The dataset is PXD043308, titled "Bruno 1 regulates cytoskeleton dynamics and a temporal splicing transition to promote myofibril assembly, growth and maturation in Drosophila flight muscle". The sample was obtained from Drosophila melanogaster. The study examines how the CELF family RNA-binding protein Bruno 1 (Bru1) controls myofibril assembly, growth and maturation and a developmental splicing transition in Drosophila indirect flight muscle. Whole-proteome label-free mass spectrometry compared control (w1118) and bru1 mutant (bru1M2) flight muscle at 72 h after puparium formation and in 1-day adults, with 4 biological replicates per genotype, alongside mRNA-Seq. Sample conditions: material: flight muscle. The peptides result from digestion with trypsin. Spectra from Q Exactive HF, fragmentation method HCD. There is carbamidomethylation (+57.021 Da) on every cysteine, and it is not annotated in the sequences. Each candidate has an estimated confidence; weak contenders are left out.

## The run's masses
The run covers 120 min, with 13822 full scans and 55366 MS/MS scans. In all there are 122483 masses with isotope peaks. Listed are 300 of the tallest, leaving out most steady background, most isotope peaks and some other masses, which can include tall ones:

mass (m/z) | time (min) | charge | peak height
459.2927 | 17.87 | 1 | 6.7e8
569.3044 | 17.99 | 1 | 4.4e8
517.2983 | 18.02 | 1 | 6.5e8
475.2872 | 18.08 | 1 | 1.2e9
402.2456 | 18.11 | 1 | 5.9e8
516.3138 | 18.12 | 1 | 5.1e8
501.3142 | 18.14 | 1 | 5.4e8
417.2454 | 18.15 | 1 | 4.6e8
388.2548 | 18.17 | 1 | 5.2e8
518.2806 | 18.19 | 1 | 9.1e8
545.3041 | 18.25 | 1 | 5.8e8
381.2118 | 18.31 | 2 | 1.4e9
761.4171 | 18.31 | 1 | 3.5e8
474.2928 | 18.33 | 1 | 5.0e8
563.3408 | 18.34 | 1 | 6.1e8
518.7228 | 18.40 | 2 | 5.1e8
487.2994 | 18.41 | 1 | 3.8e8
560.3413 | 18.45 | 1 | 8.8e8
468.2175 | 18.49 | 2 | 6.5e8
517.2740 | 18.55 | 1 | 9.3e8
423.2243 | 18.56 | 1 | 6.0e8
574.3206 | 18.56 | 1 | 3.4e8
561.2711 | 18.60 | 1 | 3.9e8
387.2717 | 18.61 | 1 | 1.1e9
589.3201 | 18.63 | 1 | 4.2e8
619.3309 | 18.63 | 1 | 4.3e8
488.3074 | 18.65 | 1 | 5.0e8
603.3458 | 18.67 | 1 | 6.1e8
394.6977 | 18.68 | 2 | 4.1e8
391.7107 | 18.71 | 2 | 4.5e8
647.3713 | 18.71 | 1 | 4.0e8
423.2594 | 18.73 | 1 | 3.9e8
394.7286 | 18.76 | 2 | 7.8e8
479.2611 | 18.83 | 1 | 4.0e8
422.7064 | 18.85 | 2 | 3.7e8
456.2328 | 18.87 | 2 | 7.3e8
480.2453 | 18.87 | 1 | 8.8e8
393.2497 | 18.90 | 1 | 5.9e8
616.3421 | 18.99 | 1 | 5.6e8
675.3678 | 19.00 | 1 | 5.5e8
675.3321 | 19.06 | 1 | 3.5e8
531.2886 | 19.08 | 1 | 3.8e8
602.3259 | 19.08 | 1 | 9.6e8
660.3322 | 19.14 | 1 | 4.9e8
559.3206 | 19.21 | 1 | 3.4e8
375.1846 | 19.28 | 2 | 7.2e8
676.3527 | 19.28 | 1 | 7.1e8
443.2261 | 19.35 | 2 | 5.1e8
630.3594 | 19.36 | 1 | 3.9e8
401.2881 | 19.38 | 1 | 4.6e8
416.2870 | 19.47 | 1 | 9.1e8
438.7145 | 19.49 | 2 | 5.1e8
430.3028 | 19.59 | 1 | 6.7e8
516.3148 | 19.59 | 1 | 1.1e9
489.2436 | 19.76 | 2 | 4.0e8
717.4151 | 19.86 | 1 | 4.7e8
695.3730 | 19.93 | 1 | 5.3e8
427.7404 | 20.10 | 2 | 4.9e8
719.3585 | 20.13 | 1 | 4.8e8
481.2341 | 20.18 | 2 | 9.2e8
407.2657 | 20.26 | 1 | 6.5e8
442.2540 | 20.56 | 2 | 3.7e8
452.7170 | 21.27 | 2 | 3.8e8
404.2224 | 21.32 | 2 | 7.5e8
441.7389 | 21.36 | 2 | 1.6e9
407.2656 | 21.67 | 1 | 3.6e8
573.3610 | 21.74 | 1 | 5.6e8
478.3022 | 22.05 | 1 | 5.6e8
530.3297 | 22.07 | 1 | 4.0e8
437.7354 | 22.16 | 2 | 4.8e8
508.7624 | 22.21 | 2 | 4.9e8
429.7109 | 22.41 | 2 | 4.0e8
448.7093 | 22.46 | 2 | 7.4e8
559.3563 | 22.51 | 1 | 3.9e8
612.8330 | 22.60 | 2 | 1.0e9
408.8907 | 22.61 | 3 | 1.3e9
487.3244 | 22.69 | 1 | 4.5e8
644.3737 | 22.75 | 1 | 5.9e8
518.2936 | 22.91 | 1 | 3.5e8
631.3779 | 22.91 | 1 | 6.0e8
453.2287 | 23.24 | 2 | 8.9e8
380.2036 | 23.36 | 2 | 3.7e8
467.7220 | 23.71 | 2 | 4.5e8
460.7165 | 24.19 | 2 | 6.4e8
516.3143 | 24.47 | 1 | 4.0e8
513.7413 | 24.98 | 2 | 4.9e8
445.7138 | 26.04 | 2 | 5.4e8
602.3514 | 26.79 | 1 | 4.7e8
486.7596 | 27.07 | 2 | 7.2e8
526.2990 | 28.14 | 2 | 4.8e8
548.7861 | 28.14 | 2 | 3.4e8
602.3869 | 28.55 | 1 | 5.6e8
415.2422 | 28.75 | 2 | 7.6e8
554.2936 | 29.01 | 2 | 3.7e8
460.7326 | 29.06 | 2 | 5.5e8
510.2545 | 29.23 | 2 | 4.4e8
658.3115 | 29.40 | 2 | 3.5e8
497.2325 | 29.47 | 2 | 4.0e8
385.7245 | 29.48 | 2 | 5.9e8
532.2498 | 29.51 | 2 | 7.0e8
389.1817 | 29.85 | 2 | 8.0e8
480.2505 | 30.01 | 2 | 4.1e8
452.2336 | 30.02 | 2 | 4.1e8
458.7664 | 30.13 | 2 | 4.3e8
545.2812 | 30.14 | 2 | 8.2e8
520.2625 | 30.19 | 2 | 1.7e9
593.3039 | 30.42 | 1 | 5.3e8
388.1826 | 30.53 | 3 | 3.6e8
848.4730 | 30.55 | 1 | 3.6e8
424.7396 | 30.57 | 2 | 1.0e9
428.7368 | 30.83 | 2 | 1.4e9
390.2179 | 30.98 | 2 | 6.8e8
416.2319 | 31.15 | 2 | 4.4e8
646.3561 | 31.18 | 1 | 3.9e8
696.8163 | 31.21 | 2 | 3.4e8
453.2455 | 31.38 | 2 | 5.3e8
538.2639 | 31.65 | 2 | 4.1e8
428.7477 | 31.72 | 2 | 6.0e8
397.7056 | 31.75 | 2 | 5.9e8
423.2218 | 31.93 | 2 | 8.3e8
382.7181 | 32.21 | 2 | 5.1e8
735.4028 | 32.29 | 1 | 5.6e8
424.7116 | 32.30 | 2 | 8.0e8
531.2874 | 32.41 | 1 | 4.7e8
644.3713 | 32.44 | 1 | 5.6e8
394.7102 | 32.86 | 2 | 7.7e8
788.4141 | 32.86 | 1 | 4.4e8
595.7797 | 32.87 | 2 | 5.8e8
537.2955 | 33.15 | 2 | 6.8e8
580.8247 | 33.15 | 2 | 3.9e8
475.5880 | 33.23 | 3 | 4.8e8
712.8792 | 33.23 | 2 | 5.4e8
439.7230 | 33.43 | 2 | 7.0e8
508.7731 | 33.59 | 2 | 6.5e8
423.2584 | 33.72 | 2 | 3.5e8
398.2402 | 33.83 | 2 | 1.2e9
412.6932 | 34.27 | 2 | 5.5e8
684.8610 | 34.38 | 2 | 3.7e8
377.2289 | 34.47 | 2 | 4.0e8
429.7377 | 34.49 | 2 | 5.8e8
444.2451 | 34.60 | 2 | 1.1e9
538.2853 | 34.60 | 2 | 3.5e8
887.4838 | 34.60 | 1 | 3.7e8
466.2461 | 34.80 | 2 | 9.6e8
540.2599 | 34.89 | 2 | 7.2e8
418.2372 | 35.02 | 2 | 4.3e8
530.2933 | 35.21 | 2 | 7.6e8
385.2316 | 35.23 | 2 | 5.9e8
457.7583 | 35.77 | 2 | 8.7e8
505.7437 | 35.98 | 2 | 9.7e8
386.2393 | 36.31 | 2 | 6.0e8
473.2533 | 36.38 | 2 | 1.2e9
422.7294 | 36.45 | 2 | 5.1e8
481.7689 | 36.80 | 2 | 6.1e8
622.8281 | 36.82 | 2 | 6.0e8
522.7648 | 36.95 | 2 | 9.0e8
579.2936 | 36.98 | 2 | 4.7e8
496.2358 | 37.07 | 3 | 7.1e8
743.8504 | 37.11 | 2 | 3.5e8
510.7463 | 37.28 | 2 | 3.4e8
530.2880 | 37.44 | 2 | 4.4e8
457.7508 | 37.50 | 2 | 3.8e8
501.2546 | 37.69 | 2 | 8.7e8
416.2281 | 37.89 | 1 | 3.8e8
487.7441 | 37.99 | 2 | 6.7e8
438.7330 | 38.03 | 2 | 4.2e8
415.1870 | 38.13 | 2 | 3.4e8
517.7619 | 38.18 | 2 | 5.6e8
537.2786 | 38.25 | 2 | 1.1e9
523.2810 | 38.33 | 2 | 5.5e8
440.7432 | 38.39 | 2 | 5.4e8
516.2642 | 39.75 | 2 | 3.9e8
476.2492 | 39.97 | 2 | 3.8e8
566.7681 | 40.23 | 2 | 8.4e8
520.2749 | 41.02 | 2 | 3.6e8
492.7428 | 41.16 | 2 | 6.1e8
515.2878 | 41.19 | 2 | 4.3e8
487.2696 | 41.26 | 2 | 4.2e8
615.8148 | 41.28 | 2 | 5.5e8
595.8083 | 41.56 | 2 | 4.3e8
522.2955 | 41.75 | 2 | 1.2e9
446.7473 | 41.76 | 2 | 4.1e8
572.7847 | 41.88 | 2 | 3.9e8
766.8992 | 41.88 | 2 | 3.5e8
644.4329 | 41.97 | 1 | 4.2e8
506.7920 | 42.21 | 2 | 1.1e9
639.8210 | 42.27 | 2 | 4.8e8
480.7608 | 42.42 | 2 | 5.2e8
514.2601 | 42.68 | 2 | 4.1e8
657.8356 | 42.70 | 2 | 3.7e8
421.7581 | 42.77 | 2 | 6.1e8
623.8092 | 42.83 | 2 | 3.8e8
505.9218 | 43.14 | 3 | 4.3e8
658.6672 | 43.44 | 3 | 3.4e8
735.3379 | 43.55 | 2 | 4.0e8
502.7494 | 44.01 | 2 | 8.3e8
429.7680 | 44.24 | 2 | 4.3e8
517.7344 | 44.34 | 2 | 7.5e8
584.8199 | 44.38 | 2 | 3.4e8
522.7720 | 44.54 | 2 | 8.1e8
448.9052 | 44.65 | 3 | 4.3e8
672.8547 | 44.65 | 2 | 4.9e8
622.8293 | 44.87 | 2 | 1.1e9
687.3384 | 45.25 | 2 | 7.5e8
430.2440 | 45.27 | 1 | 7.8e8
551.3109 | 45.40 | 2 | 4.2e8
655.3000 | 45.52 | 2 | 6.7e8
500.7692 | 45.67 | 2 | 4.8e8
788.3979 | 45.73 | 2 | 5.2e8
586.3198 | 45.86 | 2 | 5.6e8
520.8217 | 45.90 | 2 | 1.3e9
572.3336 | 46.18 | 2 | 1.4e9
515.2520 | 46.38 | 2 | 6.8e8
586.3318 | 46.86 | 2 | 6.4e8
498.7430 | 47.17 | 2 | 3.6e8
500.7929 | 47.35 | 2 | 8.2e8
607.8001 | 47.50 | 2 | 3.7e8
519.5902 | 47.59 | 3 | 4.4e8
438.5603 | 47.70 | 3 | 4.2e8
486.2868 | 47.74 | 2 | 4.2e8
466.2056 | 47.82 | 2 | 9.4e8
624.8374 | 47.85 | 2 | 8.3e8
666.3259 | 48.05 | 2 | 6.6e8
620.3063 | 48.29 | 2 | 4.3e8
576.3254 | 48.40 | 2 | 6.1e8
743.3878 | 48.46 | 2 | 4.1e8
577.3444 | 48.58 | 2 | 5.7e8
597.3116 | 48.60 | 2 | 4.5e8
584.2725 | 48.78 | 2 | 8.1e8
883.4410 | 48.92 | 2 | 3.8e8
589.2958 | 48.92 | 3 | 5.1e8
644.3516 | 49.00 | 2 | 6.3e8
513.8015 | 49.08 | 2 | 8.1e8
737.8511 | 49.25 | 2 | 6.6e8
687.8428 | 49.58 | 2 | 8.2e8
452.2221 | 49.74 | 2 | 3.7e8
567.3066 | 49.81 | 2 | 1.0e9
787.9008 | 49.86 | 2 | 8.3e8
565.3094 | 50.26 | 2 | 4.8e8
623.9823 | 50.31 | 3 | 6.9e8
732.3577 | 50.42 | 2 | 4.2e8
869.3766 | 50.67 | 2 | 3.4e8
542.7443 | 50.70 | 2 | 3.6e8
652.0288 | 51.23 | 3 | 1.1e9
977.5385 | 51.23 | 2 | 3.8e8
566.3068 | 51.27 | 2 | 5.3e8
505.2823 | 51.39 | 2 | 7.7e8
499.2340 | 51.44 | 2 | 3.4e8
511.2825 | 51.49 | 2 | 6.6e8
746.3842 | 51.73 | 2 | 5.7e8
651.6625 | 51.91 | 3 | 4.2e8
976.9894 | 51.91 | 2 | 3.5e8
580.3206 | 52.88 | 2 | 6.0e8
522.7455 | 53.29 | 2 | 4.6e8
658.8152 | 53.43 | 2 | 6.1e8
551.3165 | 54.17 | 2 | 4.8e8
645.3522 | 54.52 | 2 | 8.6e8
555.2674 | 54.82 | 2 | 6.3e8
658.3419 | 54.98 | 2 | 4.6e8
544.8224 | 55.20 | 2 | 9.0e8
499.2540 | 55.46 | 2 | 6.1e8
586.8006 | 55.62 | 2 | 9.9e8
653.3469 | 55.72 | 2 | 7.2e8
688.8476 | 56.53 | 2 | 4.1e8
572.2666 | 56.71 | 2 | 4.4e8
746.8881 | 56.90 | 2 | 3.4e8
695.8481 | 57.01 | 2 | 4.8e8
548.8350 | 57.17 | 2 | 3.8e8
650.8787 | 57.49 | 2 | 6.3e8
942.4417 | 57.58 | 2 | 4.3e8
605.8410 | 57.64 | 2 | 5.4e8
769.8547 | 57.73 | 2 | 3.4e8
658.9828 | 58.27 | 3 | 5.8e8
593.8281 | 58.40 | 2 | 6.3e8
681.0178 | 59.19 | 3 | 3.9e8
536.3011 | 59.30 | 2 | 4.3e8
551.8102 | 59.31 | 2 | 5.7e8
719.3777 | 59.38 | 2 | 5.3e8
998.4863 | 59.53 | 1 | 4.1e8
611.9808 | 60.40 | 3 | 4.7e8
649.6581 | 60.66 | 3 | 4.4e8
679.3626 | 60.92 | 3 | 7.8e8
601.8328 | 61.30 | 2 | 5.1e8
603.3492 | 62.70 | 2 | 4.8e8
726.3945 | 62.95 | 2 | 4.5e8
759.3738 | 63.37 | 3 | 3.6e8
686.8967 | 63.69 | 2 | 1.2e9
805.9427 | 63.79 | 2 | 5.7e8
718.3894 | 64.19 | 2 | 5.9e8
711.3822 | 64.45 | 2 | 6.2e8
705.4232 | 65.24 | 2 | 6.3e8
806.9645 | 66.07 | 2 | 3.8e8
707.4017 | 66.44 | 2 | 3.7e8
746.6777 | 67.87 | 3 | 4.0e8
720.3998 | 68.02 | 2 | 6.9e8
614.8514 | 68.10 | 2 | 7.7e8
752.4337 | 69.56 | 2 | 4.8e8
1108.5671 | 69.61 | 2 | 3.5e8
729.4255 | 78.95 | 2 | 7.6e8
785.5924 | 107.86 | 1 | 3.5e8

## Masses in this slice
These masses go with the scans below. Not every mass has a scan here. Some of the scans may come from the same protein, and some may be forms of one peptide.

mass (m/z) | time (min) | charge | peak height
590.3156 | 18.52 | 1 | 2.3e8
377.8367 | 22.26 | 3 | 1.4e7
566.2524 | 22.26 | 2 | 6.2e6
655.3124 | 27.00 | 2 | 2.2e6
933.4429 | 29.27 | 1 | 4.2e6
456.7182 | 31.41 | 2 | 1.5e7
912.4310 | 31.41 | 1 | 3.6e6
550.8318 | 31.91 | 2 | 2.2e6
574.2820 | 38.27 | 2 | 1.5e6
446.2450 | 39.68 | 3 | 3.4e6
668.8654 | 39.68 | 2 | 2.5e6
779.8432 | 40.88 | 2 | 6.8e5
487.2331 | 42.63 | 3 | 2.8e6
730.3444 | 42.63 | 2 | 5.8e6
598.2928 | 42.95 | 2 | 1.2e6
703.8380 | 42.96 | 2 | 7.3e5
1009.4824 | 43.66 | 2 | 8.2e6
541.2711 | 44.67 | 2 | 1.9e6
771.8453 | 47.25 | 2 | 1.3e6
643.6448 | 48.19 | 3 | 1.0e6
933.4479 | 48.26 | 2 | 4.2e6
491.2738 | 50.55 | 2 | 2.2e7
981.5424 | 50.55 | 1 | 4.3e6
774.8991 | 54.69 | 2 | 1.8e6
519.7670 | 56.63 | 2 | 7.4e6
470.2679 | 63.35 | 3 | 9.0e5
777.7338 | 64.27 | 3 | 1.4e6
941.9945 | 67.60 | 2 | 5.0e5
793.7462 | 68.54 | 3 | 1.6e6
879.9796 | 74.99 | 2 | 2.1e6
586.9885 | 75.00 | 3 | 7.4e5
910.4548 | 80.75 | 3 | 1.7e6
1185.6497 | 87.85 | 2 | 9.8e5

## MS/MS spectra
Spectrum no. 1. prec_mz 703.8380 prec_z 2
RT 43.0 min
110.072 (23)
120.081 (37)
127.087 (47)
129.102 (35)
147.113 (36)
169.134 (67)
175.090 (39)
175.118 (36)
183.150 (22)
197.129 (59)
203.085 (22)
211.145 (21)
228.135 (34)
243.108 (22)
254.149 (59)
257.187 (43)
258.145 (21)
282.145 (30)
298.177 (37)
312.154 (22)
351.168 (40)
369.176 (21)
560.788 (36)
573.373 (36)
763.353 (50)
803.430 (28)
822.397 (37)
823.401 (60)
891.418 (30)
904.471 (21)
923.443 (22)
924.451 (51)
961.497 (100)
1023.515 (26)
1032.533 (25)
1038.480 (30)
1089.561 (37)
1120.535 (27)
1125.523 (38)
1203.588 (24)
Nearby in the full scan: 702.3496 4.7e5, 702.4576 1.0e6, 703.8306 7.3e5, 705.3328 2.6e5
Explained peaks: 175.118 -> y1+, 573.373 -> y5+, 803.430 -> y7+, 904.471 -> y8+, 961.497 -> y9+, 1032.533 -> y10+, 1089.561 -> y11+, 1203.588 -> y12+, 203.085 -> b2+, 175.090 -> a2+, 243.108 -> internal NGA
Proposed peptide: AMNGAGTDDATLIR as its M+1 isotope (favoured, 65%); alternatively AMN(deam)GAGTDDATLIR (outside chance, 35%)

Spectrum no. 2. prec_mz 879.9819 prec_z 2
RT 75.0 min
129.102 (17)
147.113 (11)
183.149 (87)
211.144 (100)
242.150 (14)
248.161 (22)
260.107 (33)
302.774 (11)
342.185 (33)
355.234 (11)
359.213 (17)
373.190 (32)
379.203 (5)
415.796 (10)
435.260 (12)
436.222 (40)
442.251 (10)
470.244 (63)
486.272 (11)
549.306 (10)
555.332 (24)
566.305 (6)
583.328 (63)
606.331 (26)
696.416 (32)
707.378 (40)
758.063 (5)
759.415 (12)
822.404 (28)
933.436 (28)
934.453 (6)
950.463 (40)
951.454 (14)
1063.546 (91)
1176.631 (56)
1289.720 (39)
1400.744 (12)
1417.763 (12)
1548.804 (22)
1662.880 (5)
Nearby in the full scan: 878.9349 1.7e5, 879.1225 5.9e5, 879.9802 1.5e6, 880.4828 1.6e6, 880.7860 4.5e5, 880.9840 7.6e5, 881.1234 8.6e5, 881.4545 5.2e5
Explained peaks: 147.113 -> y1+, 248.161 -> y2+, 379.203 -> y3+, 436.222 -> y4+, 549.306 -> y5+, 606.331 -> y6+, 707.378 -> y7+, 822.404 -> y8+, 950.463 -> y9+, 1063.546 -> y10+, 1176.631 -> y11+, 1289.720 -> y12+, 1417.763 -> y13+, 1548.804 -> y14+, 211.144 -> b2+, 342.185 -> b3+, 470.244 -> b4+, 583.328 -> b5+, 696.416 -> b6+, 129.102 -> y1-H2O+, 933.436 -> y9-NH3+, 1400.744 -> y13-NH3+, 566.305 -> b5-NH3+, 183.149 -> a2+, 442.251 -> a4+, 555.332 -> a5+, 242.150 -> internal QL, 260.107 -> internal MQ, 355.234 -> internal QLI, 373.190 -> internal LMQ, 486.272 -> internal LMQL
Proposed peptide: PLMQLIIQDTGIGMTK (secure, 99%)

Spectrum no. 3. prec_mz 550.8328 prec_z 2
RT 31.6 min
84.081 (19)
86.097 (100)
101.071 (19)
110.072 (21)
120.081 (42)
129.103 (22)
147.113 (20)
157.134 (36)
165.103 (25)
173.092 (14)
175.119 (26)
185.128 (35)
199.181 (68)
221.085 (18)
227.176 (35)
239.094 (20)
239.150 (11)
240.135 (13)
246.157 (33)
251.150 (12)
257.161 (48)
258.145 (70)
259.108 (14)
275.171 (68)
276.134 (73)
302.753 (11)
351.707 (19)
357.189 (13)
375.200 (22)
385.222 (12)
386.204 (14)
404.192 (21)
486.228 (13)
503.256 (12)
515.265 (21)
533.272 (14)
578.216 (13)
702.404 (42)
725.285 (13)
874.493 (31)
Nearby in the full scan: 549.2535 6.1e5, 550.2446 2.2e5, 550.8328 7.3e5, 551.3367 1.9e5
Explained peaks: 147.113 -> y1+, 702.404 -> y6+, 351.707 -> y6++, 874.493 -> y8+, 227.176 -> b2+, 129.103 -> y1-H2O+, 199.181 -> a2+, 84.081 -> imm. K-NH3, 86.097 -> imm. L/I, 110.072 -> imm. H
Proposed peptide: LLATPHAHLK (probable, 90%)

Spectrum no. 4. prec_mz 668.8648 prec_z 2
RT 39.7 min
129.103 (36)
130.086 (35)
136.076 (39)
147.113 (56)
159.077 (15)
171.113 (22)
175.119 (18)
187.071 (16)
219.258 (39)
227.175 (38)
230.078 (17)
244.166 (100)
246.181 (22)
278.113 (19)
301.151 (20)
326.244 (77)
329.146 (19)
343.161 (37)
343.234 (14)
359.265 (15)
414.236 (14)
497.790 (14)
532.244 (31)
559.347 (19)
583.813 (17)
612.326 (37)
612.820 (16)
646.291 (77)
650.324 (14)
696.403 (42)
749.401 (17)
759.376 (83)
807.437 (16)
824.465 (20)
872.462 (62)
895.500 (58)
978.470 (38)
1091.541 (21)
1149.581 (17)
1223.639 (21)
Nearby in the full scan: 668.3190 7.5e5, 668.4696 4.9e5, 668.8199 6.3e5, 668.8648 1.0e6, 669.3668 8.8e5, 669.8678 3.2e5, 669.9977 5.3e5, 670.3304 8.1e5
Explained peaks: 147.113 -> y1+, 246.181 -> y2+, 359.265 -> y3+, 559.347 -> y5+, 696.403 -> y6+, 824.465 -> y7+, 895.500 -> y8+, 497.790 -> y9++, 583.813 -> y11++, 1223.639 -> y12+, 612.326 -> y12++, 171.113 -> b2+, 343.161 -> b4+, 978.470 -> b10+, 1091.541 -> b11+, 129.103 -> y1-H2O+, 130.086 -> y1-NH3+, 807.437 -> y7-NH3+, 1149.581 -> y11-NH3+, 230.078 -> internal GGD, 329.146 -> internal GGDV
Proposed peptide: IGGDVAQHAELVK (secure, 99%)

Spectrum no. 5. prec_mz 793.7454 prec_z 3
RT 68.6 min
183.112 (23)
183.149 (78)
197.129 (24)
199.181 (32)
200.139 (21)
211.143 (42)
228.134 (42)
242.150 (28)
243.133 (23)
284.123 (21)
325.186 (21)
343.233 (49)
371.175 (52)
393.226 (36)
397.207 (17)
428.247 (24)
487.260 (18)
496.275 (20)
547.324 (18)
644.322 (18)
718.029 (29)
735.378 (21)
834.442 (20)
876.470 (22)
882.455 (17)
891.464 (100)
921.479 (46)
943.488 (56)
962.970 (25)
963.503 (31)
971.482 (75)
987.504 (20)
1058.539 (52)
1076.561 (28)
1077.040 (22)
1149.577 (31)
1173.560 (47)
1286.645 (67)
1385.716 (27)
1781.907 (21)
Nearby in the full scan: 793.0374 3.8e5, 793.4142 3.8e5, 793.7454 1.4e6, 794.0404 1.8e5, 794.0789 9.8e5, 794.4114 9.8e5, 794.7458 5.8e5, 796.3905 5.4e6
Explained peaks: 393.226 -> y3+, 735.378 -> y6+, 834.442 -> y7+, 921.479 -> y8+, 1058.539 -> y9+, 1173.560 -> y10+, 1286.645 -> y11+, 1385.716 -> y12+, 1781.907 -> y16+, 891.464 -> y16++, 971.482 -> y17++, 1076.561 -> y19++, 718.029 -> y19+++, 228.134 -> b2+, 325.186 -> b3+, 882.455 -> y16-H2O++, 962.970 -> y17-NH3++, 200.139 -> a2+, 183.149 -> internal PI-CO, 211.143 -> internal PI, 284.123 -> internal PAD, 371.175 -> internal PIC, 397.207 -> internal PADL, 496.275 -> internal PADLV
Proposed peptide: INPICPADLVIDHSVQVDFAR (secure, 99%)

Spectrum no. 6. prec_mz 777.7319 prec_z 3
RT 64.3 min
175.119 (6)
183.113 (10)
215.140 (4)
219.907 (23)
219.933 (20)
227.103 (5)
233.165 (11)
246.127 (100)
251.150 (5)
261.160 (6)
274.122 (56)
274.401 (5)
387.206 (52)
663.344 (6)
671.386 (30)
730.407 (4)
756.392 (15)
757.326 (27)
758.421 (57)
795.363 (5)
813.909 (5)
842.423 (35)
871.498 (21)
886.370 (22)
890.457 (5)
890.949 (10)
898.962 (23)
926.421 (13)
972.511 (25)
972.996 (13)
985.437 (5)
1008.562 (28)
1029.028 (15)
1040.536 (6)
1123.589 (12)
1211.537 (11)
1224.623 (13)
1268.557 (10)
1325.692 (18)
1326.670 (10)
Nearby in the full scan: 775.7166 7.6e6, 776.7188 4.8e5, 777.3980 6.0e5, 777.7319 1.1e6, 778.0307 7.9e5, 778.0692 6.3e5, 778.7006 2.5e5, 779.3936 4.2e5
Explained peaks: 175.119 -> y1+, 671.386 -> y7+, 758.421 -> y8+, 871.498 -> y9+, 1008.562 -> y10+, 1123.589 -> y11+, 1224.623 -> y12+, 1325.692 -> y13+, 663.344 -> y13++, 756.392 -> y15++, 813.909 -> y16++, 842.423 -> y17++, 898.962 -> y18++, 972.511 -> y19++, 1029.028 -> y20++, 274.122 -> b2+, 387.206 -> b3+, 890.457 -> y18-NH3++, 246.127 -> a2+, 233.165 -> internal LF-CO, 251.150 -> internal HI, 261.160 -> internal LF
Proposed peptide: CLLFLGDSVTTDHISPAGSIAR as its M+1 isotope (secure, 99%)

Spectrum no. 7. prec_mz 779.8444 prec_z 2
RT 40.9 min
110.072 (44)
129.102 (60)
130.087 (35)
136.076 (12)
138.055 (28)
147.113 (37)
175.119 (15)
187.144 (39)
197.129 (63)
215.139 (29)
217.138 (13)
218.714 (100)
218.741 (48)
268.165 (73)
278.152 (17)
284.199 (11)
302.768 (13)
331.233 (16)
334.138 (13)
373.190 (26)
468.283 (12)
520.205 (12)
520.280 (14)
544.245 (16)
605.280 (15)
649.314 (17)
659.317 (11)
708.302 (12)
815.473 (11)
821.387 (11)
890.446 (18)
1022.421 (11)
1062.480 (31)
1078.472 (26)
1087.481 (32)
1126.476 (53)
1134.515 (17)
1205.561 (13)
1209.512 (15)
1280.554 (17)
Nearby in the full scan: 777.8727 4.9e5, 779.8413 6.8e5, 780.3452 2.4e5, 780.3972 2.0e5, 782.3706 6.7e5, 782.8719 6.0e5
Explained peaks: 147.113 -> y1+, 278.152 -> y2+, 520.280 -> y4+, 1126.476 -> y9+, 215.139 -> b2+, 129.102 -> y1-H2O+, 130.087 -> y1-NH3+, 1022.421 -> y8-NH3+, 1062.480 -> y9-CH4SO+, 1209.512 -> y10-CH4SO+, 1280.554 -> y11-CH4SO+, 197.129 -> b2-H2O+, 268.165 -> b3-H2O+, 187.144 -> a2+
Proposed peptide: LTAM(ox)SM(ox)QDEELMK (secure, 99%)

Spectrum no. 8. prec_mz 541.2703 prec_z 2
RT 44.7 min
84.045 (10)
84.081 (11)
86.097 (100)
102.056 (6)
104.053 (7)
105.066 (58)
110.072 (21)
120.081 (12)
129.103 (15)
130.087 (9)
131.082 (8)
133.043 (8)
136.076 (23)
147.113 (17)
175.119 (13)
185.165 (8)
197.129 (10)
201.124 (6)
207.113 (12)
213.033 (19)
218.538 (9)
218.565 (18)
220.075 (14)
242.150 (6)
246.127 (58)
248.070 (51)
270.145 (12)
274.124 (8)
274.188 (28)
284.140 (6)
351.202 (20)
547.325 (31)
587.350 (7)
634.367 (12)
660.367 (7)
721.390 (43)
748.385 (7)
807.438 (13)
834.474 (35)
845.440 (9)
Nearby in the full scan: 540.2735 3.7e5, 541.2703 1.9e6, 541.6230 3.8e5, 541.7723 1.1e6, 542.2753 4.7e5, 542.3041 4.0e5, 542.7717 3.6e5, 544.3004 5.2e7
Explained peaks: 147.113 -> y1+, 351.202 -> y3+, 547.325 -> y5+, 721.390 -> y7+, 834.474 -> y8+, 248.070 -> b2+, 129.103 -> y1-H2O+, 130.087 -> y1-NH3+, 220.075 -> a2+, 197.129 -> internal PV, 201.124 -> internal LS, 246.127 -> internal CL-CO, 274.124 -> internal CL, 84.081 -> imm. K-NH3, 86.097 -> imm. L/I, 120.081 -> imm. F, 133.043 -> imm. C(cam)
Proposed peptide: SCLSSPVGFK (secure, 99%)

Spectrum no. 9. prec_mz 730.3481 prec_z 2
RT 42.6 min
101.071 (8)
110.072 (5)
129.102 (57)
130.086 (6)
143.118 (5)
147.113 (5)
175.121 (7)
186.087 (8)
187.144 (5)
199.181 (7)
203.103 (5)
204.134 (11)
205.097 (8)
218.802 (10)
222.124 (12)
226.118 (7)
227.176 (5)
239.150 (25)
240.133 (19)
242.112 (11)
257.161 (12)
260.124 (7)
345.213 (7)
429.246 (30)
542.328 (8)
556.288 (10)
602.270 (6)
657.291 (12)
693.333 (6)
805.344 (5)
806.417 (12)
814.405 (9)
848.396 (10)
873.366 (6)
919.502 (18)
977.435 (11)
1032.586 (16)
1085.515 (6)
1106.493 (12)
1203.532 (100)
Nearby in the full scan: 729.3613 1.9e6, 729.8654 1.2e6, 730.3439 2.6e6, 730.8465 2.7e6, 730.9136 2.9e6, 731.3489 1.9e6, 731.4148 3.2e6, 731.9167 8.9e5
Explained peaks: 175.121 -> y1+, 556.288 -> y4+, 848.396 -> y6+, 977.435 -> y7+, 1203.532 -> y9+, 602.270 -> y9++, 257.161 -> b2+, 657.291 -> y10-H2O++, 239.150 -> b2-H2O+, 240.133 -> b2-NH3+, 226.118 -> internal QP, 101.071 -> imm. Q
Proposed peptide: KQPEEYEAFYR (secure, 99%)
Looks chimeric with: LGQQEHLILPQGK/2 at m/z 730.91, with 147.113 -> y1+, 204.134 -> y2+, 429.246 -> y4+, 542.328 -> y5+, 693.333 -> b6+, 806.417 -> b7+, 919.502 -> b8+, 1032.586 -> b9+

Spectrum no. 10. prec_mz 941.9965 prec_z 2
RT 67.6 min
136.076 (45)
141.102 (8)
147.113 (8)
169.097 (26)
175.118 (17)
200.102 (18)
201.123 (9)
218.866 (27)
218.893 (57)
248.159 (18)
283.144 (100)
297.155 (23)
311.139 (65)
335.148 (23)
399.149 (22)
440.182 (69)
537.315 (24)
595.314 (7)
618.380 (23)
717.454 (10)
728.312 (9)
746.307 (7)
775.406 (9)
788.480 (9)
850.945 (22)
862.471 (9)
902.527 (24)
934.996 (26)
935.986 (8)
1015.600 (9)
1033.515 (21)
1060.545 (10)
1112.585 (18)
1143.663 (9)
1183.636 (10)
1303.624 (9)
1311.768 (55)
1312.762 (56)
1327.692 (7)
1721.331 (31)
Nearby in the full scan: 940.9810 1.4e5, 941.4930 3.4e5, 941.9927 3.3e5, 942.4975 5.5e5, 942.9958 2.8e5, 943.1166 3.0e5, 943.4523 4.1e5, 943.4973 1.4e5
Explained peaks: 147.113 -> y1+, 248.159 -> y2+, 618.380 -> y6+, 717.454 -> y7+, 788.480 -> y8+, 902.527 -> y9+, 1015.600 -> y10+, 1143.663 -> y11+, 1311.768 -> y13+, 311.139 -> b2+, 440.182 -> b3+, 1303.624 -> b12-H2O+, 283.144 -> a2+, 141.102 -> internal PA-CO, 169.097 -> internal PA, 200.102 -> internal AQ, 201.123 -> internal VT, 297.155 -> internal PAQ, 595.314 -> internal PAQLNA, 136.076 -> imm. Y, 1312.762 -> y13+ iso1
Proposed peptide: FYEMPAQLNAVGTLVTK as its M+1 isotope (secure, 99%)

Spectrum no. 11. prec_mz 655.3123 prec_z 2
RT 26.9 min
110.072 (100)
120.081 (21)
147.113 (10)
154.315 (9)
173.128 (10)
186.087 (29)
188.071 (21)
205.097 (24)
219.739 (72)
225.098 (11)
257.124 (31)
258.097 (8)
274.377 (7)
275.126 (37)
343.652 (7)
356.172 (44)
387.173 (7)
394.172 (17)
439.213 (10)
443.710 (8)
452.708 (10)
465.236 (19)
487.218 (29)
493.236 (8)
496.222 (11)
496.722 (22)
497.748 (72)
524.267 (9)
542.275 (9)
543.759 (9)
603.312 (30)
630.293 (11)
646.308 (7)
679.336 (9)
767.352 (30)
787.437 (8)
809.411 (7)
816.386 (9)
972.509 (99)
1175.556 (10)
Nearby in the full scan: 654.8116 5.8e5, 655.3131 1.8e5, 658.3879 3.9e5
Explained peaks: 205.097 -> y1+, 542.275 -> y4+, 679.336 -> y5+, 816.386 -> y6+, 356.172 -> b3+, 493.236 -> b4+, 630.293 -> b5+, 767.352 -> b6+, 452.708 -> b7++, 496.222 -> b8++, 524.267 -> y4-H2O+, 443.710 -> b7-H2O++, 487.218 -> b8-H2O++, 543.759 -> b9-H2O++, 465.236 -> a4+, 646.308 -> precursor-NH3++, 110.072 -> imm. H, 120.081 -> imm. F, 496.722 -> b8++ iso1
Proposed peptide: FAHHHHHSLW as its M+1 isotope (secure, 99%)

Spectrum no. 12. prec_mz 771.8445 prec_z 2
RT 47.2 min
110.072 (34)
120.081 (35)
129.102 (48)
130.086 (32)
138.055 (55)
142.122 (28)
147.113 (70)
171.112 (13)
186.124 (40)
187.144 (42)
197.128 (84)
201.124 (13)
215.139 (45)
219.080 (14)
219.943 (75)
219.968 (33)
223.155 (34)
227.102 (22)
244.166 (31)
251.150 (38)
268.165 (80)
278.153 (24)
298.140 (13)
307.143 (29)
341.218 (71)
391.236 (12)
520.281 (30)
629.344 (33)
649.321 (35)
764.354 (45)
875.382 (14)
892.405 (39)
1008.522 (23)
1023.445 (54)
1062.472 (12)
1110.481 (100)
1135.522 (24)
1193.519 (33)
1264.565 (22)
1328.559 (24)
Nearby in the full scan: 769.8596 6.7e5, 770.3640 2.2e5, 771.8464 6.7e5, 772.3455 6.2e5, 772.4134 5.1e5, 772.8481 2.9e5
Against scan 7, this peptide measures about 16.00 Da lighter. The peaks in common include that scan's b2+, y1+, y2+ and y4+. Moved by the same mass: scan 7's y9+ to 1110.481.
Explained peaks: 147.113 -> y1+, 278.153 -> y2+, 391.236 -> y3+, 520.281 -> y4+, 649.321 -> y5+, 764.354 -> y6+, 892.405 -> y7+, 1023.445 -> y8+, 1110.481 -> y9+, 1328.559 -> y11+, 215.139 -> b2+, 129.102 -> y1-H2O+, 130.086 -> y1-NH3+, 875.382 -> y7-NH3+, 1193.519 -> y10-CH4SO+, 197.128 -> b2-H2O+, 268.165 -> b3-H2O+, 187.144 -> a2+, 219.080 -> internal AM(ox)
Proposed peptide: LTAM(ox)SMQDEELMK (secure, 99%)

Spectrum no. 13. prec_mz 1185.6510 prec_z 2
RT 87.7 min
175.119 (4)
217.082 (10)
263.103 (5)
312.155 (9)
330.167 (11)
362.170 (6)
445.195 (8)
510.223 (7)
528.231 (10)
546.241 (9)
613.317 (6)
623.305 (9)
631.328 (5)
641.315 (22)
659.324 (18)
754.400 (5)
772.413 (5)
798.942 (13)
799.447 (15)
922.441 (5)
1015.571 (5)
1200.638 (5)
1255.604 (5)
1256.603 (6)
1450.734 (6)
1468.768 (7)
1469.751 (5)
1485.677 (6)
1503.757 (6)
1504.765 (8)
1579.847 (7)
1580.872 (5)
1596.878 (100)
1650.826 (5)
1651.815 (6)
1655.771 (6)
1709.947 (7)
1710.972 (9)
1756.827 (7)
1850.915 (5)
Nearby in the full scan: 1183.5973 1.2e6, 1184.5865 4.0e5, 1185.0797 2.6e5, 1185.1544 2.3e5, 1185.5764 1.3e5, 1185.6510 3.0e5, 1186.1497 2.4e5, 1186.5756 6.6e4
Explained peaks: 1596.878 -> y13+, 798.942 -> y13++, 1709.947 -> y14+, 217.082 -> b2+, 330.167 -> b3+, 445.195 -> b4+, 546.241 -> b5+, 659.324 -> b6+, 772.413 -> b7+, 1579.847 -> y13-NH3+, 312.155 -> b3-H2O+, 528.231 -> b5-H2O+, 641.315 -> b6-H2O+, 754.400 -> b7-H2O+, 1650.826 -> b14-H2O+, 631.328 -> a6+, 799.447 -> y13++ iso1
Proposed peptide: SELDTLIPWLEEELRGQVIK as its M+2 isotope (probable, 90%)

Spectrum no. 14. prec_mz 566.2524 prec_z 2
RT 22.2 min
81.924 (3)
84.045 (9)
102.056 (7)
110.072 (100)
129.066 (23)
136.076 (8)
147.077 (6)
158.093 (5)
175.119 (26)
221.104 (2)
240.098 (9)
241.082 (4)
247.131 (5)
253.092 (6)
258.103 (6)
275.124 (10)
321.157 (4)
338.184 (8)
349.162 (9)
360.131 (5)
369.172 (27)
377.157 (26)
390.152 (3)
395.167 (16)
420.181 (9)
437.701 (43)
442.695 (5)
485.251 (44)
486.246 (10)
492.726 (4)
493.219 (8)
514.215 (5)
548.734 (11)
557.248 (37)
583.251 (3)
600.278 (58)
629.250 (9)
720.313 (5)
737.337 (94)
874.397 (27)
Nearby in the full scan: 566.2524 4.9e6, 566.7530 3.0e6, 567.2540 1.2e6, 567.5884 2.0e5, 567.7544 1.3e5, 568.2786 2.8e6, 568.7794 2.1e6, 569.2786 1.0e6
Explained peaks: 175.119 -> y1+, 338.184 -> y2+, 485.251 -> y3+, 600.278 -> y4+, 737.337 -> y5+, 369.172 -> y5++, 874.397 -> y6+, 437.701 -> y6++, 395.167 -> b3+, 158.093 -> y1-NH3+, 321.157 -> y2-NH3+, 583.251 -> y4-NH3+, 720.313 -> y5-NH3+, 492.726 -> y7-H2O++, 493.219 -> y7-NH3++, 240.098 -> b2-H2O+, 241.082 -> b2-NH3+, 377.157 -> b3-H2O+, 514.215 -> b4-H2O+, 258.103 -> b4-NH3++, 629.250 -> b5-H2O+, 102.056 -> a1+, 557.248 -> precursor-H2O++, 247.131 -> internal HH-CO, 253.092 -> internal HD, 275.124 -> internal HH, 390.152 -> internal HHD, 84.045 -> imm. E-H2O, 110.072 -> imm. H, 136.076 -> imm. Y
Proposed peptide: EQHHDFYR (secure, 99%)

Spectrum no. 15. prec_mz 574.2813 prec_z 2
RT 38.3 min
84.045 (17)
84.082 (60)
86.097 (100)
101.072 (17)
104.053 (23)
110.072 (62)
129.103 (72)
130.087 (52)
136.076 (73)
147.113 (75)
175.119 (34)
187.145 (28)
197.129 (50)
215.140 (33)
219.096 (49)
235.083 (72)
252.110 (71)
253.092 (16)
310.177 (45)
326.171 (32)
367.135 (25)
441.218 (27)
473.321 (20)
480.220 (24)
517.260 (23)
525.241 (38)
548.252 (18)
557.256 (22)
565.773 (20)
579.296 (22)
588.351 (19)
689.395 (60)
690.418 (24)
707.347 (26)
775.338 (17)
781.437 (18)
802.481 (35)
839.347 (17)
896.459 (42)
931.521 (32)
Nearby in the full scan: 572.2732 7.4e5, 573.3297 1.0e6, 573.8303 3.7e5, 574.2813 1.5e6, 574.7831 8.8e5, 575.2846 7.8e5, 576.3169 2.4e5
Explained peaks: 147.113 -> y1+, 310.177 -> y2+, 441.218 -> y3+, 781.437 -> y6+, 896.459 -> y7+, 517.260 -> y8++, 252.110 -> b2+, 367.135 -> b3+, 480.220 -> b4+, 579.296 -> b5+, 707.347 -> b6+, 129.103 -> y1-H2O+, 130.087 -> y1-NH3+, 235.083 -> b2-NH3+, 565.773 -> precursor-NH3++, 253.092 -> internal HD, 84.045 -> imm. Q-NH3, 84.082 -> imm. K-NH3, 86.097 -> imm. L/I, 101.072 -> imm. Q, 104.053 -> imm. M, 110.072 -> imm. H, 136.076 -> imm. Y
Proposed peptide: NHDLVQMYK (secure, 99%)

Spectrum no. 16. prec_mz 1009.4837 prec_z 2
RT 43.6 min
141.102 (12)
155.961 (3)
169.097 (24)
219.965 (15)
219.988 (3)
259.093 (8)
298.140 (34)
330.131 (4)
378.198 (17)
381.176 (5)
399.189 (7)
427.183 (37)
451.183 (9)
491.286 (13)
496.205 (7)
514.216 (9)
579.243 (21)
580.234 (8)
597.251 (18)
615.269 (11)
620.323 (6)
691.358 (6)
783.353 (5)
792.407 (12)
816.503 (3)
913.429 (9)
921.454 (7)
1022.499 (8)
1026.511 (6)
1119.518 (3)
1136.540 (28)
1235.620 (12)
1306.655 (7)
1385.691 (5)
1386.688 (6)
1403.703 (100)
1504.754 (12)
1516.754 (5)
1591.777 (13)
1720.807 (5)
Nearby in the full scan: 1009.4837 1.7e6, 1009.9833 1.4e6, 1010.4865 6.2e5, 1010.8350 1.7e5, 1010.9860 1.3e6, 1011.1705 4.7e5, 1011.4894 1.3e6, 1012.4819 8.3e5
Explained peaks: 378.198 -> y4+, 491.286 -> y5+, 620.323 -> y6+, 691.358 -> y7+, 792.407 -> y8+, 921.454 -> y9+, 1022.499 -> y10+, 1136.540 -> y11+, 1235.620 -> y12+, 1306.655 -> y13+, 1403.703 -> y14+, 1504.754 -> y15+, 1591.777 -> y16+, 1720.807 -> y17+, 169.097 -> b2+, 298.140 -> b3+, 427.183 -> b4+, 514.216 -> b5+, 615.269 -> b6+, 783.353 -> b8+, 1119.518 -> y11-NH3+, 1385.691 -> y14-H2O+, 1386.688 -> y14-NH3+, 496.205 -> b5-H2O+, 597.251 -> b6-H2O+, 141.102 -> a2+, 399.189 -> a4+, 259.093 -> internal EE, 330.131 -> internal AEE
Proposed peptide: PAEESTPAVNTETAEIGSSK (secure, 99%)

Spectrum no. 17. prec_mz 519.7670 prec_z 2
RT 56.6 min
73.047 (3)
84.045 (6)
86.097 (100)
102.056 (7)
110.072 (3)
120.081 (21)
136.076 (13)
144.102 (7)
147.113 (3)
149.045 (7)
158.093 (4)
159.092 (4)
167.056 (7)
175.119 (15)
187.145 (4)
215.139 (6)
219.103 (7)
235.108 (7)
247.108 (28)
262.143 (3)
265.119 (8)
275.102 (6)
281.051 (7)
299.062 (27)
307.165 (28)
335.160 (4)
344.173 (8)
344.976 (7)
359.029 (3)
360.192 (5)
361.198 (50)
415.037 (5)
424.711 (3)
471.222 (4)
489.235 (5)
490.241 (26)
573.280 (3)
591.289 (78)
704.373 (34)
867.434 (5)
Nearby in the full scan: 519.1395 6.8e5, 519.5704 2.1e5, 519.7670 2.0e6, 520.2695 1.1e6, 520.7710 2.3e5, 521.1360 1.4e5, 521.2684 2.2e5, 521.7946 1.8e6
Explained peaks: -
Proposed peptide: no confident match

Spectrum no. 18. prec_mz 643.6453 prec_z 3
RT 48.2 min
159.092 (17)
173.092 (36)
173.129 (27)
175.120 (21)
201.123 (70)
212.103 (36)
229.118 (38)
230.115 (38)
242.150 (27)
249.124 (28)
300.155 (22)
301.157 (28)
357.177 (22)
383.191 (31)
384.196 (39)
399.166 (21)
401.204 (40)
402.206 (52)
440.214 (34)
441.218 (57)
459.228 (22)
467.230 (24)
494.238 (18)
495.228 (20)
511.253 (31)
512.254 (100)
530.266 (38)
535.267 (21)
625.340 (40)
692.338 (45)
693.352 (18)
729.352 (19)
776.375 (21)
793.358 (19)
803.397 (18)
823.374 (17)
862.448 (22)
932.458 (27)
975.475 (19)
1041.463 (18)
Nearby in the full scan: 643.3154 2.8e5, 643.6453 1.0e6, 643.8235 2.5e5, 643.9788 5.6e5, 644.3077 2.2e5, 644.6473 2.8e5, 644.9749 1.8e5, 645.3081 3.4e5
Explained peaks: 175.120 -> y1+, 535.267 -> y5+, 793.358 -> y7+, 229.118 -> b2+, 467.230 -> b4+, 823.374 -> b7+, 729.352 -> y7-CH4SO+, 975.475 -> y9-H2O+, 201.123 -> a2+
Proposed peptide: LDTHPCVITVEEM(ox)AAAR (probable, 90%)

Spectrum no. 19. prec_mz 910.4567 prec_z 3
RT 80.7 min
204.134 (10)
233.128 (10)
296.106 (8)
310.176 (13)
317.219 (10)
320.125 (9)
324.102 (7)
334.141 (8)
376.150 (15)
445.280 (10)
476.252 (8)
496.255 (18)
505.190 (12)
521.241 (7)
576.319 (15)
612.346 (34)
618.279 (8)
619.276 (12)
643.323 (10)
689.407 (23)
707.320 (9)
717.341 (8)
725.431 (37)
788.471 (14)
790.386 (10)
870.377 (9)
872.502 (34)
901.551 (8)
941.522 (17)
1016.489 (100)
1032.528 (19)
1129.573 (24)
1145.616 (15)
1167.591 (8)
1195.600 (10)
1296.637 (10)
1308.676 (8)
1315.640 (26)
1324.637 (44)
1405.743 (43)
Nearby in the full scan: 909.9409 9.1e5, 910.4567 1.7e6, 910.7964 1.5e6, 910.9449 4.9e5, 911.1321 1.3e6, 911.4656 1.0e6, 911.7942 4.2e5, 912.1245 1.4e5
Explained peaks: 204.134 -> y2+, 317.219 -> y3+, 445.280 -> y4+, 576.319 -> y5+, 689.407 -> y6+, 788.471 -> y7+, 901.551 -> y8+, 1145.616 -> y10+, 1308.676 -> y11+, 1405.743 -> y12+, 612.346 -> b5+, 725.431 -> b6+, 872.502 -> b7+, 1032.528 -> b8+, 1195.600 -> b9+, 1324.637 -> b10+, 496.255 -> b4-NH3+, 1296.637 -> a10+, 296.106 -> internal CY-CO, 324.102 -> internal CY, 376.150 -> internal PYD, 505.190 -> internal EPYD, 618.279 -> internal PYDEL
Proposed peptide: RNELVLFCYEPYDELVLMQLGK (probable, 90%)

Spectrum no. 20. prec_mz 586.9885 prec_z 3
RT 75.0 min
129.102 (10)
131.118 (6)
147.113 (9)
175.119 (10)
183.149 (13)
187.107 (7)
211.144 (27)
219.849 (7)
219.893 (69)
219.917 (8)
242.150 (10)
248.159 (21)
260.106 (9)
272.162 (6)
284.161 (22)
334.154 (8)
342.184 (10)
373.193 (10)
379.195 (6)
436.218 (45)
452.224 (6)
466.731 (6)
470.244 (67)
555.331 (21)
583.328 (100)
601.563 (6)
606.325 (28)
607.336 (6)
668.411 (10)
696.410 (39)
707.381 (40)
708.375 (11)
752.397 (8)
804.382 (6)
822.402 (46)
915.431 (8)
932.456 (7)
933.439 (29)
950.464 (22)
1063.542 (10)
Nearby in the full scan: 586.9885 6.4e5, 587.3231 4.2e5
Same neutral mass as scan 2, in a different charge state and at about the same time. Shared peaks include that scan's y2+, y3+, y4+, y6+, y7+, y8+, y9+ and y10+.
Explained peaks: 147.113 -> y1+, 248.159 -> y2+, 379.195 -> y3+, 436.218 -> y4+, 606.325 -> y6+, 707.381 -> y7+, 822.402 -> y8+, 950.464 -> y9+, 1063.542 -> y10+, 211.144 -> b2+, 342.184 -> b3+, 470.244 -> b4+, 583.328 -> b5+, 696.410 -> b6+, 129.102 -> y1-H2O+, 804.382 -> y8-H2O+, 932.456 -> y9-H2O+, 933.439 -> y9-NH3+, 466.731 -> y9-H2O++, 183.149 -> a2+, 555.331 -> a5+, 668.411 -> a6+, 242.150 -> internal QL, 260.106 -> internal MQ, 272.162 -> internal TGI, 373.193 -> internal LMQ
Proposed peptide: PLMQLIIQDTGIGMTK (secure, 99%)

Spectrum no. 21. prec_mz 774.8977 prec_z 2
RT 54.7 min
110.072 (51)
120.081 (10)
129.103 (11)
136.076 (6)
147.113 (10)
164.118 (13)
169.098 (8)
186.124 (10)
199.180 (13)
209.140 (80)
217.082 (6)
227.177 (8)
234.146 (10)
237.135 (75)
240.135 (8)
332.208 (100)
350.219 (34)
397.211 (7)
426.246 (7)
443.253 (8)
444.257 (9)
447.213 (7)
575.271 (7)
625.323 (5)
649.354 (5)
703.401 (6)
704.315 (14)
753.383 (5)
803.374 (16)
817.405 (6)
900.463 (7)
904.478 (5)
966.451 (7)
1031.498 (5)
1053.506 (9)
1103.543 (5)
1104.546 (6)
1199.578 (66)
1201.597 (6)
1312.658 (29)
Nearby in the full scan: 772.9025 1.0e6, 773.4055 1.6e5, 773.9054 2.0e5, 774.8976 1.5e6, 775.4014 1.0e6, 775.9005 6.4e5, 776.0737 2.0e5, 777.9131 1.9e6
Explained peaks: 147.113 -> y1+, 234.146 -> y2+, 397.211 -> y3+, 625.323 -> y5+, 753.383 -> y6+, 900.463 -> y7+, 1031.498 -> y8+, 1199.578 -> y10+, 1312.658 -> y11+, 237.135 -> b2+, 350.219 -> b3+, 649.354 -> b6+, 1053.506 -> b9+, 129.103 -> y1-H2O+, 332.208 -> b3-H2O+, 209.140 -> a2+, 169.098 -> internal PA, 575.271 -> internal PAMFQ, 704.315 -> internal PAMFQE, 110.072 -> imm. H, 120.081 -> imm. F, 136.076 -> imm. Y
Proposed peptide: HVIPAMFQEVYSK (secure, 99%)

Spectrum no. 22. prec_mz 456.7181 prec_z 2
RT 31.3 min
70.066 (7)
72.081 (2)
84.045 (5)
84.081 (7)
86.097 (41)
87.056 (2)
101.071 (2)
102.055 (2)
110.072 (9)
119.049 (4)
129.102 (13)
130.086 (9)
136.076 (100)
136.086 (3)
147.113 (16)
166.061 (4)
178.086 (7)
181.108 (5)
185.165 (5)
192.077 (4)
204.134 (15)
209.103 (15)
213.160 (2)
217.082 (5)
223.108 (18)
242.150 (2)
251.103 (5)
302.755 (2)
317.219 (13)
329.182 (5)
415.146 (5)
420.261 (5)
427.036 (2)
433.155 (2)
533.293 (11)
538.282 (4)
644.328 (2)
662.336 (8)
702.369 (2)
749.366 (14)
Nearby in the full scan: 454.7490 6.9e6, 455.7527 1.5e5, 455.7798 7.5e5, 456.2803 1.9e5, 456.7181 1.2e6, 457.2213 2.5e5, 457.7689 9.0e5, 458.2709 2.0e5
Explained peaks: 147.113 -> y1+, 204.134 -> y2+, 317.219 -> y3+, 533.293 -> y5+, 662.336 -> y6+, 749.366 -> y7+, 251.103 -> b2+, 129.102 -> y1-H2O+, 130.086 -> y1-NH3+, 644.328 -> y6-H2O+, 223.108 -> a2+, 217.082 -> internal SE, 433.155 -> internal SESE, 84.045 -> imm. E-H2O, 84.081 -> imm. K-NH3, 86.097 -> imm. L/I, 102.055 -> imm. E, 136.076 -> imm. Y
Proposed peptide: YSESELGK (secure, 99%)

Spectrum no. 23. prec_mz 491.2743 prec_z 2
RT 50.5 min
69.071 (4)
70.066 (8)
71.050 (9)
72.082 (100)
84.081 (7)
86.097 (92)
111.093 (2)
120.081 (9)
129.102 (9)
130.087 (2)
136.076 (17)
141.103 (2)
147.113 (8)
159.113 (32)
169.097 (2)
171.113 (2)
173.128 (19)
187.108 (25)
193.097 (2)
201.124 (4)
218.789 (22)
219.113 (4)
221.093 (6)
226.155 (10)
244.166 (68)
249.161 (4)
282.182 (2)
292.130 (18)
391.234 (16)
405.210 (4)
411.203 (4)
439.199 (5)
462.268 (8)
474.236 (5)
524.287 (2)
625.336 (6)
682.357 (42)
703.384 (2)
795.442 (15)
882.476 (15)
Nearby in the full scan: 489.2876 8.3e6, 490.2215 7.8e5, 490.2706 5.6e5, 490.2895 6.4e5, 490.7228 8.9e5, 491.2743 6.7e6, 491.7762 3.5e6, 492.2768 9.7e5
Explained peaks: 147.113 -> y1+, 244.166 -> y2+, 391.234 -> y3+, 462.268 -> y4+, 625.336 -> y5+, 682.357 -> y6+, 795.442 -> y7+, 882.476 -> y8+, 187.108 -> b2+, 129.102 -> y1-H2O+, 130.087 -> y1-NH3+, 226.155 -> y2-H2O+, 169.097 -> b2-H2O+, 282.182 -> b3-H2O+, 159.113 -> a2+, 171.113 -> internal IG, 173.128 -> internal SI-CO, 193.097 -> internal GY-CO, 201.124 -> internal SI, 219.113 -> internal AF, 221.093 -> internal GY, 292.130 -> internal GYA, 405.210 -> internal IGYA, 439.199 -> internal GYAF, 70.066 -> imm. P, 72.082 -> imm. V, 84.081 -> imm. K-NH3, 86.097 -> imm. L/I, 120.081 -> imm. F, 136.076 -> imm. Y
Proposed peptide: VSIGYAFPK (secure, 99%)

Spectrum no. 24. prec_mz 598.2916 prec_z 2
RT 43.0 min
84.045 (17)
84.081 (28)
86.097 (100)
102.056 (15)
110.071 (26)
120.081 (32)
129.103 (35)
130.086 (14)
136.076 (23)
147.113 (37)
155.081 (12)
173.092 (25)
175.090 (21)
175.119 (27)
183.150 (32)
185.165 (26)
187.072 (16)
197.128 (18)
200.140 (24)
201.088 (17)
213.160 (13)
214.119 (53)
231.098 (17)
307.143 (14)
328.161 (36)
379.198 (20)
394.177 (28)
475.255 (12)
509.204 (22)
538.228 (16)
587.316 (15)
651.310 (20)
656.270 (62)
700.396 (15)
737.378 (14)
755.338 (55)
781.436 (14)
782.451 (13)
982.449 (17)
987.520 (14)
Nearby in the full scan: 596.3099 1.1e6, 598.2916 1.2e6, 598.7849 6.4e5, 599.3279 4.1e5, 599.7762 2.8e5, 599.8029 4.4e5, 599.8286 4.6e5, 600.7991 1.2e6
Explained peaks: 147.113 -> y1+, 307.143 -> y2+, 394.177 -> y3+, 509.204 -> y4+, 656.270 -> y5+, 755.338 -> y6+, 214.119 -> b2+, 328.161 -> b3+, 129.103 -> y1-H2O+, 130.086 -> y1-NH3+, 185.165 -> internal IV-CO, 213.160 -> internal IV, 475.255 -> internal IVFD, 84.081 -> imm. K-NH3, 86.097 -> imm. L/I, 120.081 -> imm. F
Proposed peptide: VNNIVFDSCK (secure, 99%)

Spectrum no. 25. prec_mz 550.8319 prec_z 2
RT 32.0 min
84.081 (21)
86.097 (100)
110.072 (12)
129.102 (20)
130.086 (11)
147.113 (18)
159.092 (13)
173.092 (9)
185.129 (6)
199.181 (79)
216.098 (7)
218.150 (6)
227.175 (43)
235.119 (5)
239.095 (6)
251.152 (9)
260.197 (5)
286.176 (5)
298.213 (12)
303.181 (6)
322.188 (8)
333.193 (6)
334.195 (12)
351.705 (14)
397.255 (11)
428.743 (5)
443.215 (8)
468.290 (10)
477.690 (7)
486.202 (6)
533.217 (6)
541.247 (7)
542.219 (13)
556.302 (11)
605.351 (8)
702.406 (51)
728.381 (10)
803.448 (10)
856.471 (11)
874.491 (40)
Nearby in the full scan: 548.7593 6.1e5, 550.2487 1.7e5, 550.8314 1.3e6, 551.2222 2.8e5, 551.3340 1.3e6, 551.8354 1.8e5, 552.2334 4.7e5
The same precursor as scan 3 and at about the same time. Recurring here: scan 3's b2+, y1+, y6+, y6++ and y8+.
Explained peaks: 147.113 -> y1+, 260.197 -> y2+, 397.255 -> y3+, 468.290 -> y4+, 605.351 -> y5+, 303.181 -> y5++, 702.406 -> y6+, 351.705 -> y6++, 803.448 -> y7+, 874.491 -> y8+, 227.175 -> b2+, 298.213 -> b3+, 129.102 -> y1-H2O+, 130.086 -> y1-NH3+, 856.471 -> y8-H2O+, 428.743 -> y8-H2O++, 199.181 -> a2+, 173.092 -> internal AT, 185.129 -> internal LA, 235.119 -> internal PH, 251.152 -> internal HL, 286.176 -> internal LAT, 322.188 -> internal AHL, 443.215 -> internal PHAH, 556.302 -> internal PHAHL, 84.081 -> imm. K-NH3, 86.097 -> imm. L/I, 110.072 -> imm. H
Proposed peptide: LLATPHAHLK (secure, 99%)

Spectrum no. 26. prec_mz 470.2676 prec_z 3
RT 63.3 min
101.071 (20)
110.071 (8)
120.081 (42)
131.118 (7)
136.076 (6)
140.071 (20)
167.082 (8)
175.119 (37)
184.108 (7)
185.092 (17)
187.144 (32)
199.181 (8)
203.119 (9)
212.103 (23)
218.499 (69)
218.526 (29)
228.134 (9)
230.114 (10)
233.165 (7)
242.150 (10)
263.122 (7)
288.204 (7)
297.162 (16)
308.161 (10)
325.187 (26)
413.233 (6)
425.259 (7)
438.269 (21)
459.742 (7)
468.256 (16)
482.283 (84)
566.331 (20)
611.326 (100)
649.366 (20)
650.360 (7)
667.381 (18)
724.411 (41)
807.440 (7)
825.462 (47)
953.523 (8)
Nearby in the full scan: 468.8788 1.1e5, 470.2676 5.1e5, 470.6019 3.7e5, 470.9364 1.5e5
Explained peaks: 175.119 -> y1+, 288.204 -> y2+, 425.259 -> y3+, 482.283 -> y4+, 611.326 -> y5+, 724.411 -> y6+, 825.462 -> y7+, 413.233 -> y7++, 953.523 -> y8+, 230.114 -> b2+, 297.162 -> y5-H2O++, 807.440 -> y7-H2O+, 468.256 -> y8-H2O++, 212.103 -> b2-H2O+, 325.187 -> b3-H2O+, 438.269 -> b4-H2O+, 566.331 -> b5-H2O+, 667.381 -> b6-H2O+, 101.071 -> a1+, 242.150 -> internal LQ, 110.071 -> imm. H
Proposed peptide: QTILQTLEGHLR (secure, 99%)

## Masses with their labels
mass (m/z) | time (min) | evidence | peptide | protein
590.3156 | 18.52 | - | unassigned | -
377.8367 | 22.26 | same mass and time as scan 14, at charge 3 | EQHHDFYR | Trap1
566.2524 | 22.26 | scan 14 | EQHHDFYR | Trap1
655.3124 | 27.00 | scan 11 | FAHHHHHSLW as its M+1 isotope | Uncharacterized protein, isoform A (Q9VV17)
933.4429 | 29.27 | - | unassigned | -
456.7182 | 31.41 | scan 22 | YSESELGK | Tim10
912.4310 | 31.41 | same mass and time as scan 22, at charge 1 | YSESELGK | Tim10
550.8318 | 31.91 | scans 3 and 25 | LLATPHAHLK | Uncharacterized protein, isoform A (Q9VV17)
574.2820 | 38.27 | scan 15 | NHDLVQMYK | MESK2
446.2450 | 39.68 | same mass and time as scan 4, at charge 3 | IGGDVAQHAELVK | capt
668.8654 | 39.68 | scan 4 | IGGDVAQHAELVK | capt
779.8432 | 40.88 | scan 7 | LTAM(ox)SM(ox)QDEELMK | Tim10
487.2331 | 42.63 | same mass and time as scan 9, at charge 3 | KQPEEYEAFYR | Trap1
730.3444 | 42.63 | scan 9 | KQPEEYEAFYR | Trap1
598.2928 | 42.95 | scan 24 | VNNIVFDSCK | capt
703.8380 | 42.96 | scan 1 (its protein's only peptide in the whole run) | AMNGAGTDDATLIR as its M+1 isotope (uncertain) | AnxB10 (rests on one peptide)
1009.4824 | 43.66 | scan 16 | PAEESTPAVNTETAEIGSSK | mRpS28
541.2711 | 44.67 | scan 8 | SCLSSPVGFK | Cytoplasmic aconitate hydratase (C7LA95)
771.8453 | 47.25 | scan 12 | LTAM(ox)SMQDEELMK | Tim10
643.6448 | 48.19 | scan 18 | LDTHPCVITVEEM(ox)AAAR | Trap1
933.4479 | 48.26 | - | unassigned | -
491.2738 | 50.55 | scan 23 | VSIGYAFPK | Uncharacterized protein, isoform A (Q9VV17)
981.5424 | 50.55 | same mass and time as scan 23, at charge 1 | VSIGYAFPK | Uncharacterized protein, isoform A (Q9VV17)
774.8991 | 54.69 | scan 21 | HVIPAMFQEVYSK | Cytoplasmic aconitate hydratase (C7LA95)
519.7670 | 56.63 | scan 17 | unassigned | -
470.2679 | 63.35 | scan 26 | QTILQTLEGHLR | Flo2
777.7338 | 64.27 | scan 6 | CLLFLGDSVTTDHISPAGSIAR as its M+1 isotope | Cytoplasmic aconitate hydratase (C7LA95)
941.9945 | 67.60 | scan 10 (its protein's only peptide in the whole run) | FYEMPAQLNAVGTLVTK as its M+1 isotope | GH07301p (Q9W0J9) (rests on one peptide)
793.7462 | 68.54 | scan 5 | INPICPADLVIDHSVQVDFAR | Cytoplasmic aconitate hydratase (C7LA95)
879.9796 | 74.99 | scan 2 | PLMQLIIQDTGIGMTK | Trap1
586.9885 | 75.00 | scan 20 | PLMQLIIQDTGIGMTK | Trap1
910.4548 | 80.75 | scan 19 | RNELVLFCYEPYDELVLMQLGK | Trap1
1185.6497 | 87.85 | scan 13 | SELDTLIPWLEEELRGQVIK as its M+2 isotope | Trap1

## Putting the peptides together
- Scans 2, 9, 13, 14, 18, 19 and 20: 6 peptides of Heat shock protein 75 kDa, mitochondrial (Trap1, A1Z6L9). These scans cover residues 133-148, 297-304, 420-430, 509-530, 564-583 and 590-606 of its 691 residues.
- Scans 3, 11, 23 and 25: 3 peptides of Uncharacterized protein, isoform A (Dmel\CG13048, Q9VV17). These scans cover residues 173-191 and 197-206 of its 206 residues.
- Scans 4 and 24: 2 peptides of Adenylyl cyclase-associated protein (capt, Q9VPX6). These scans cover residues 383-395 and 675-684 of its 783 residues.
- Scans 5, 6, 8 and 21: 4 peptides of Cytoplasmic aconitate hydratase (C7LA95). These scans cover residues 151-171, 433-442, 646-658 and 710-731 of its 932 residues.
- Scans 7, 12 and 22: 2 peptides of Mitochondrial import inner membrane translocase subunit Tim10 (Tim10, Q9W2D6). These scans cover residues 45-52 and 76-88 of its 92 residues.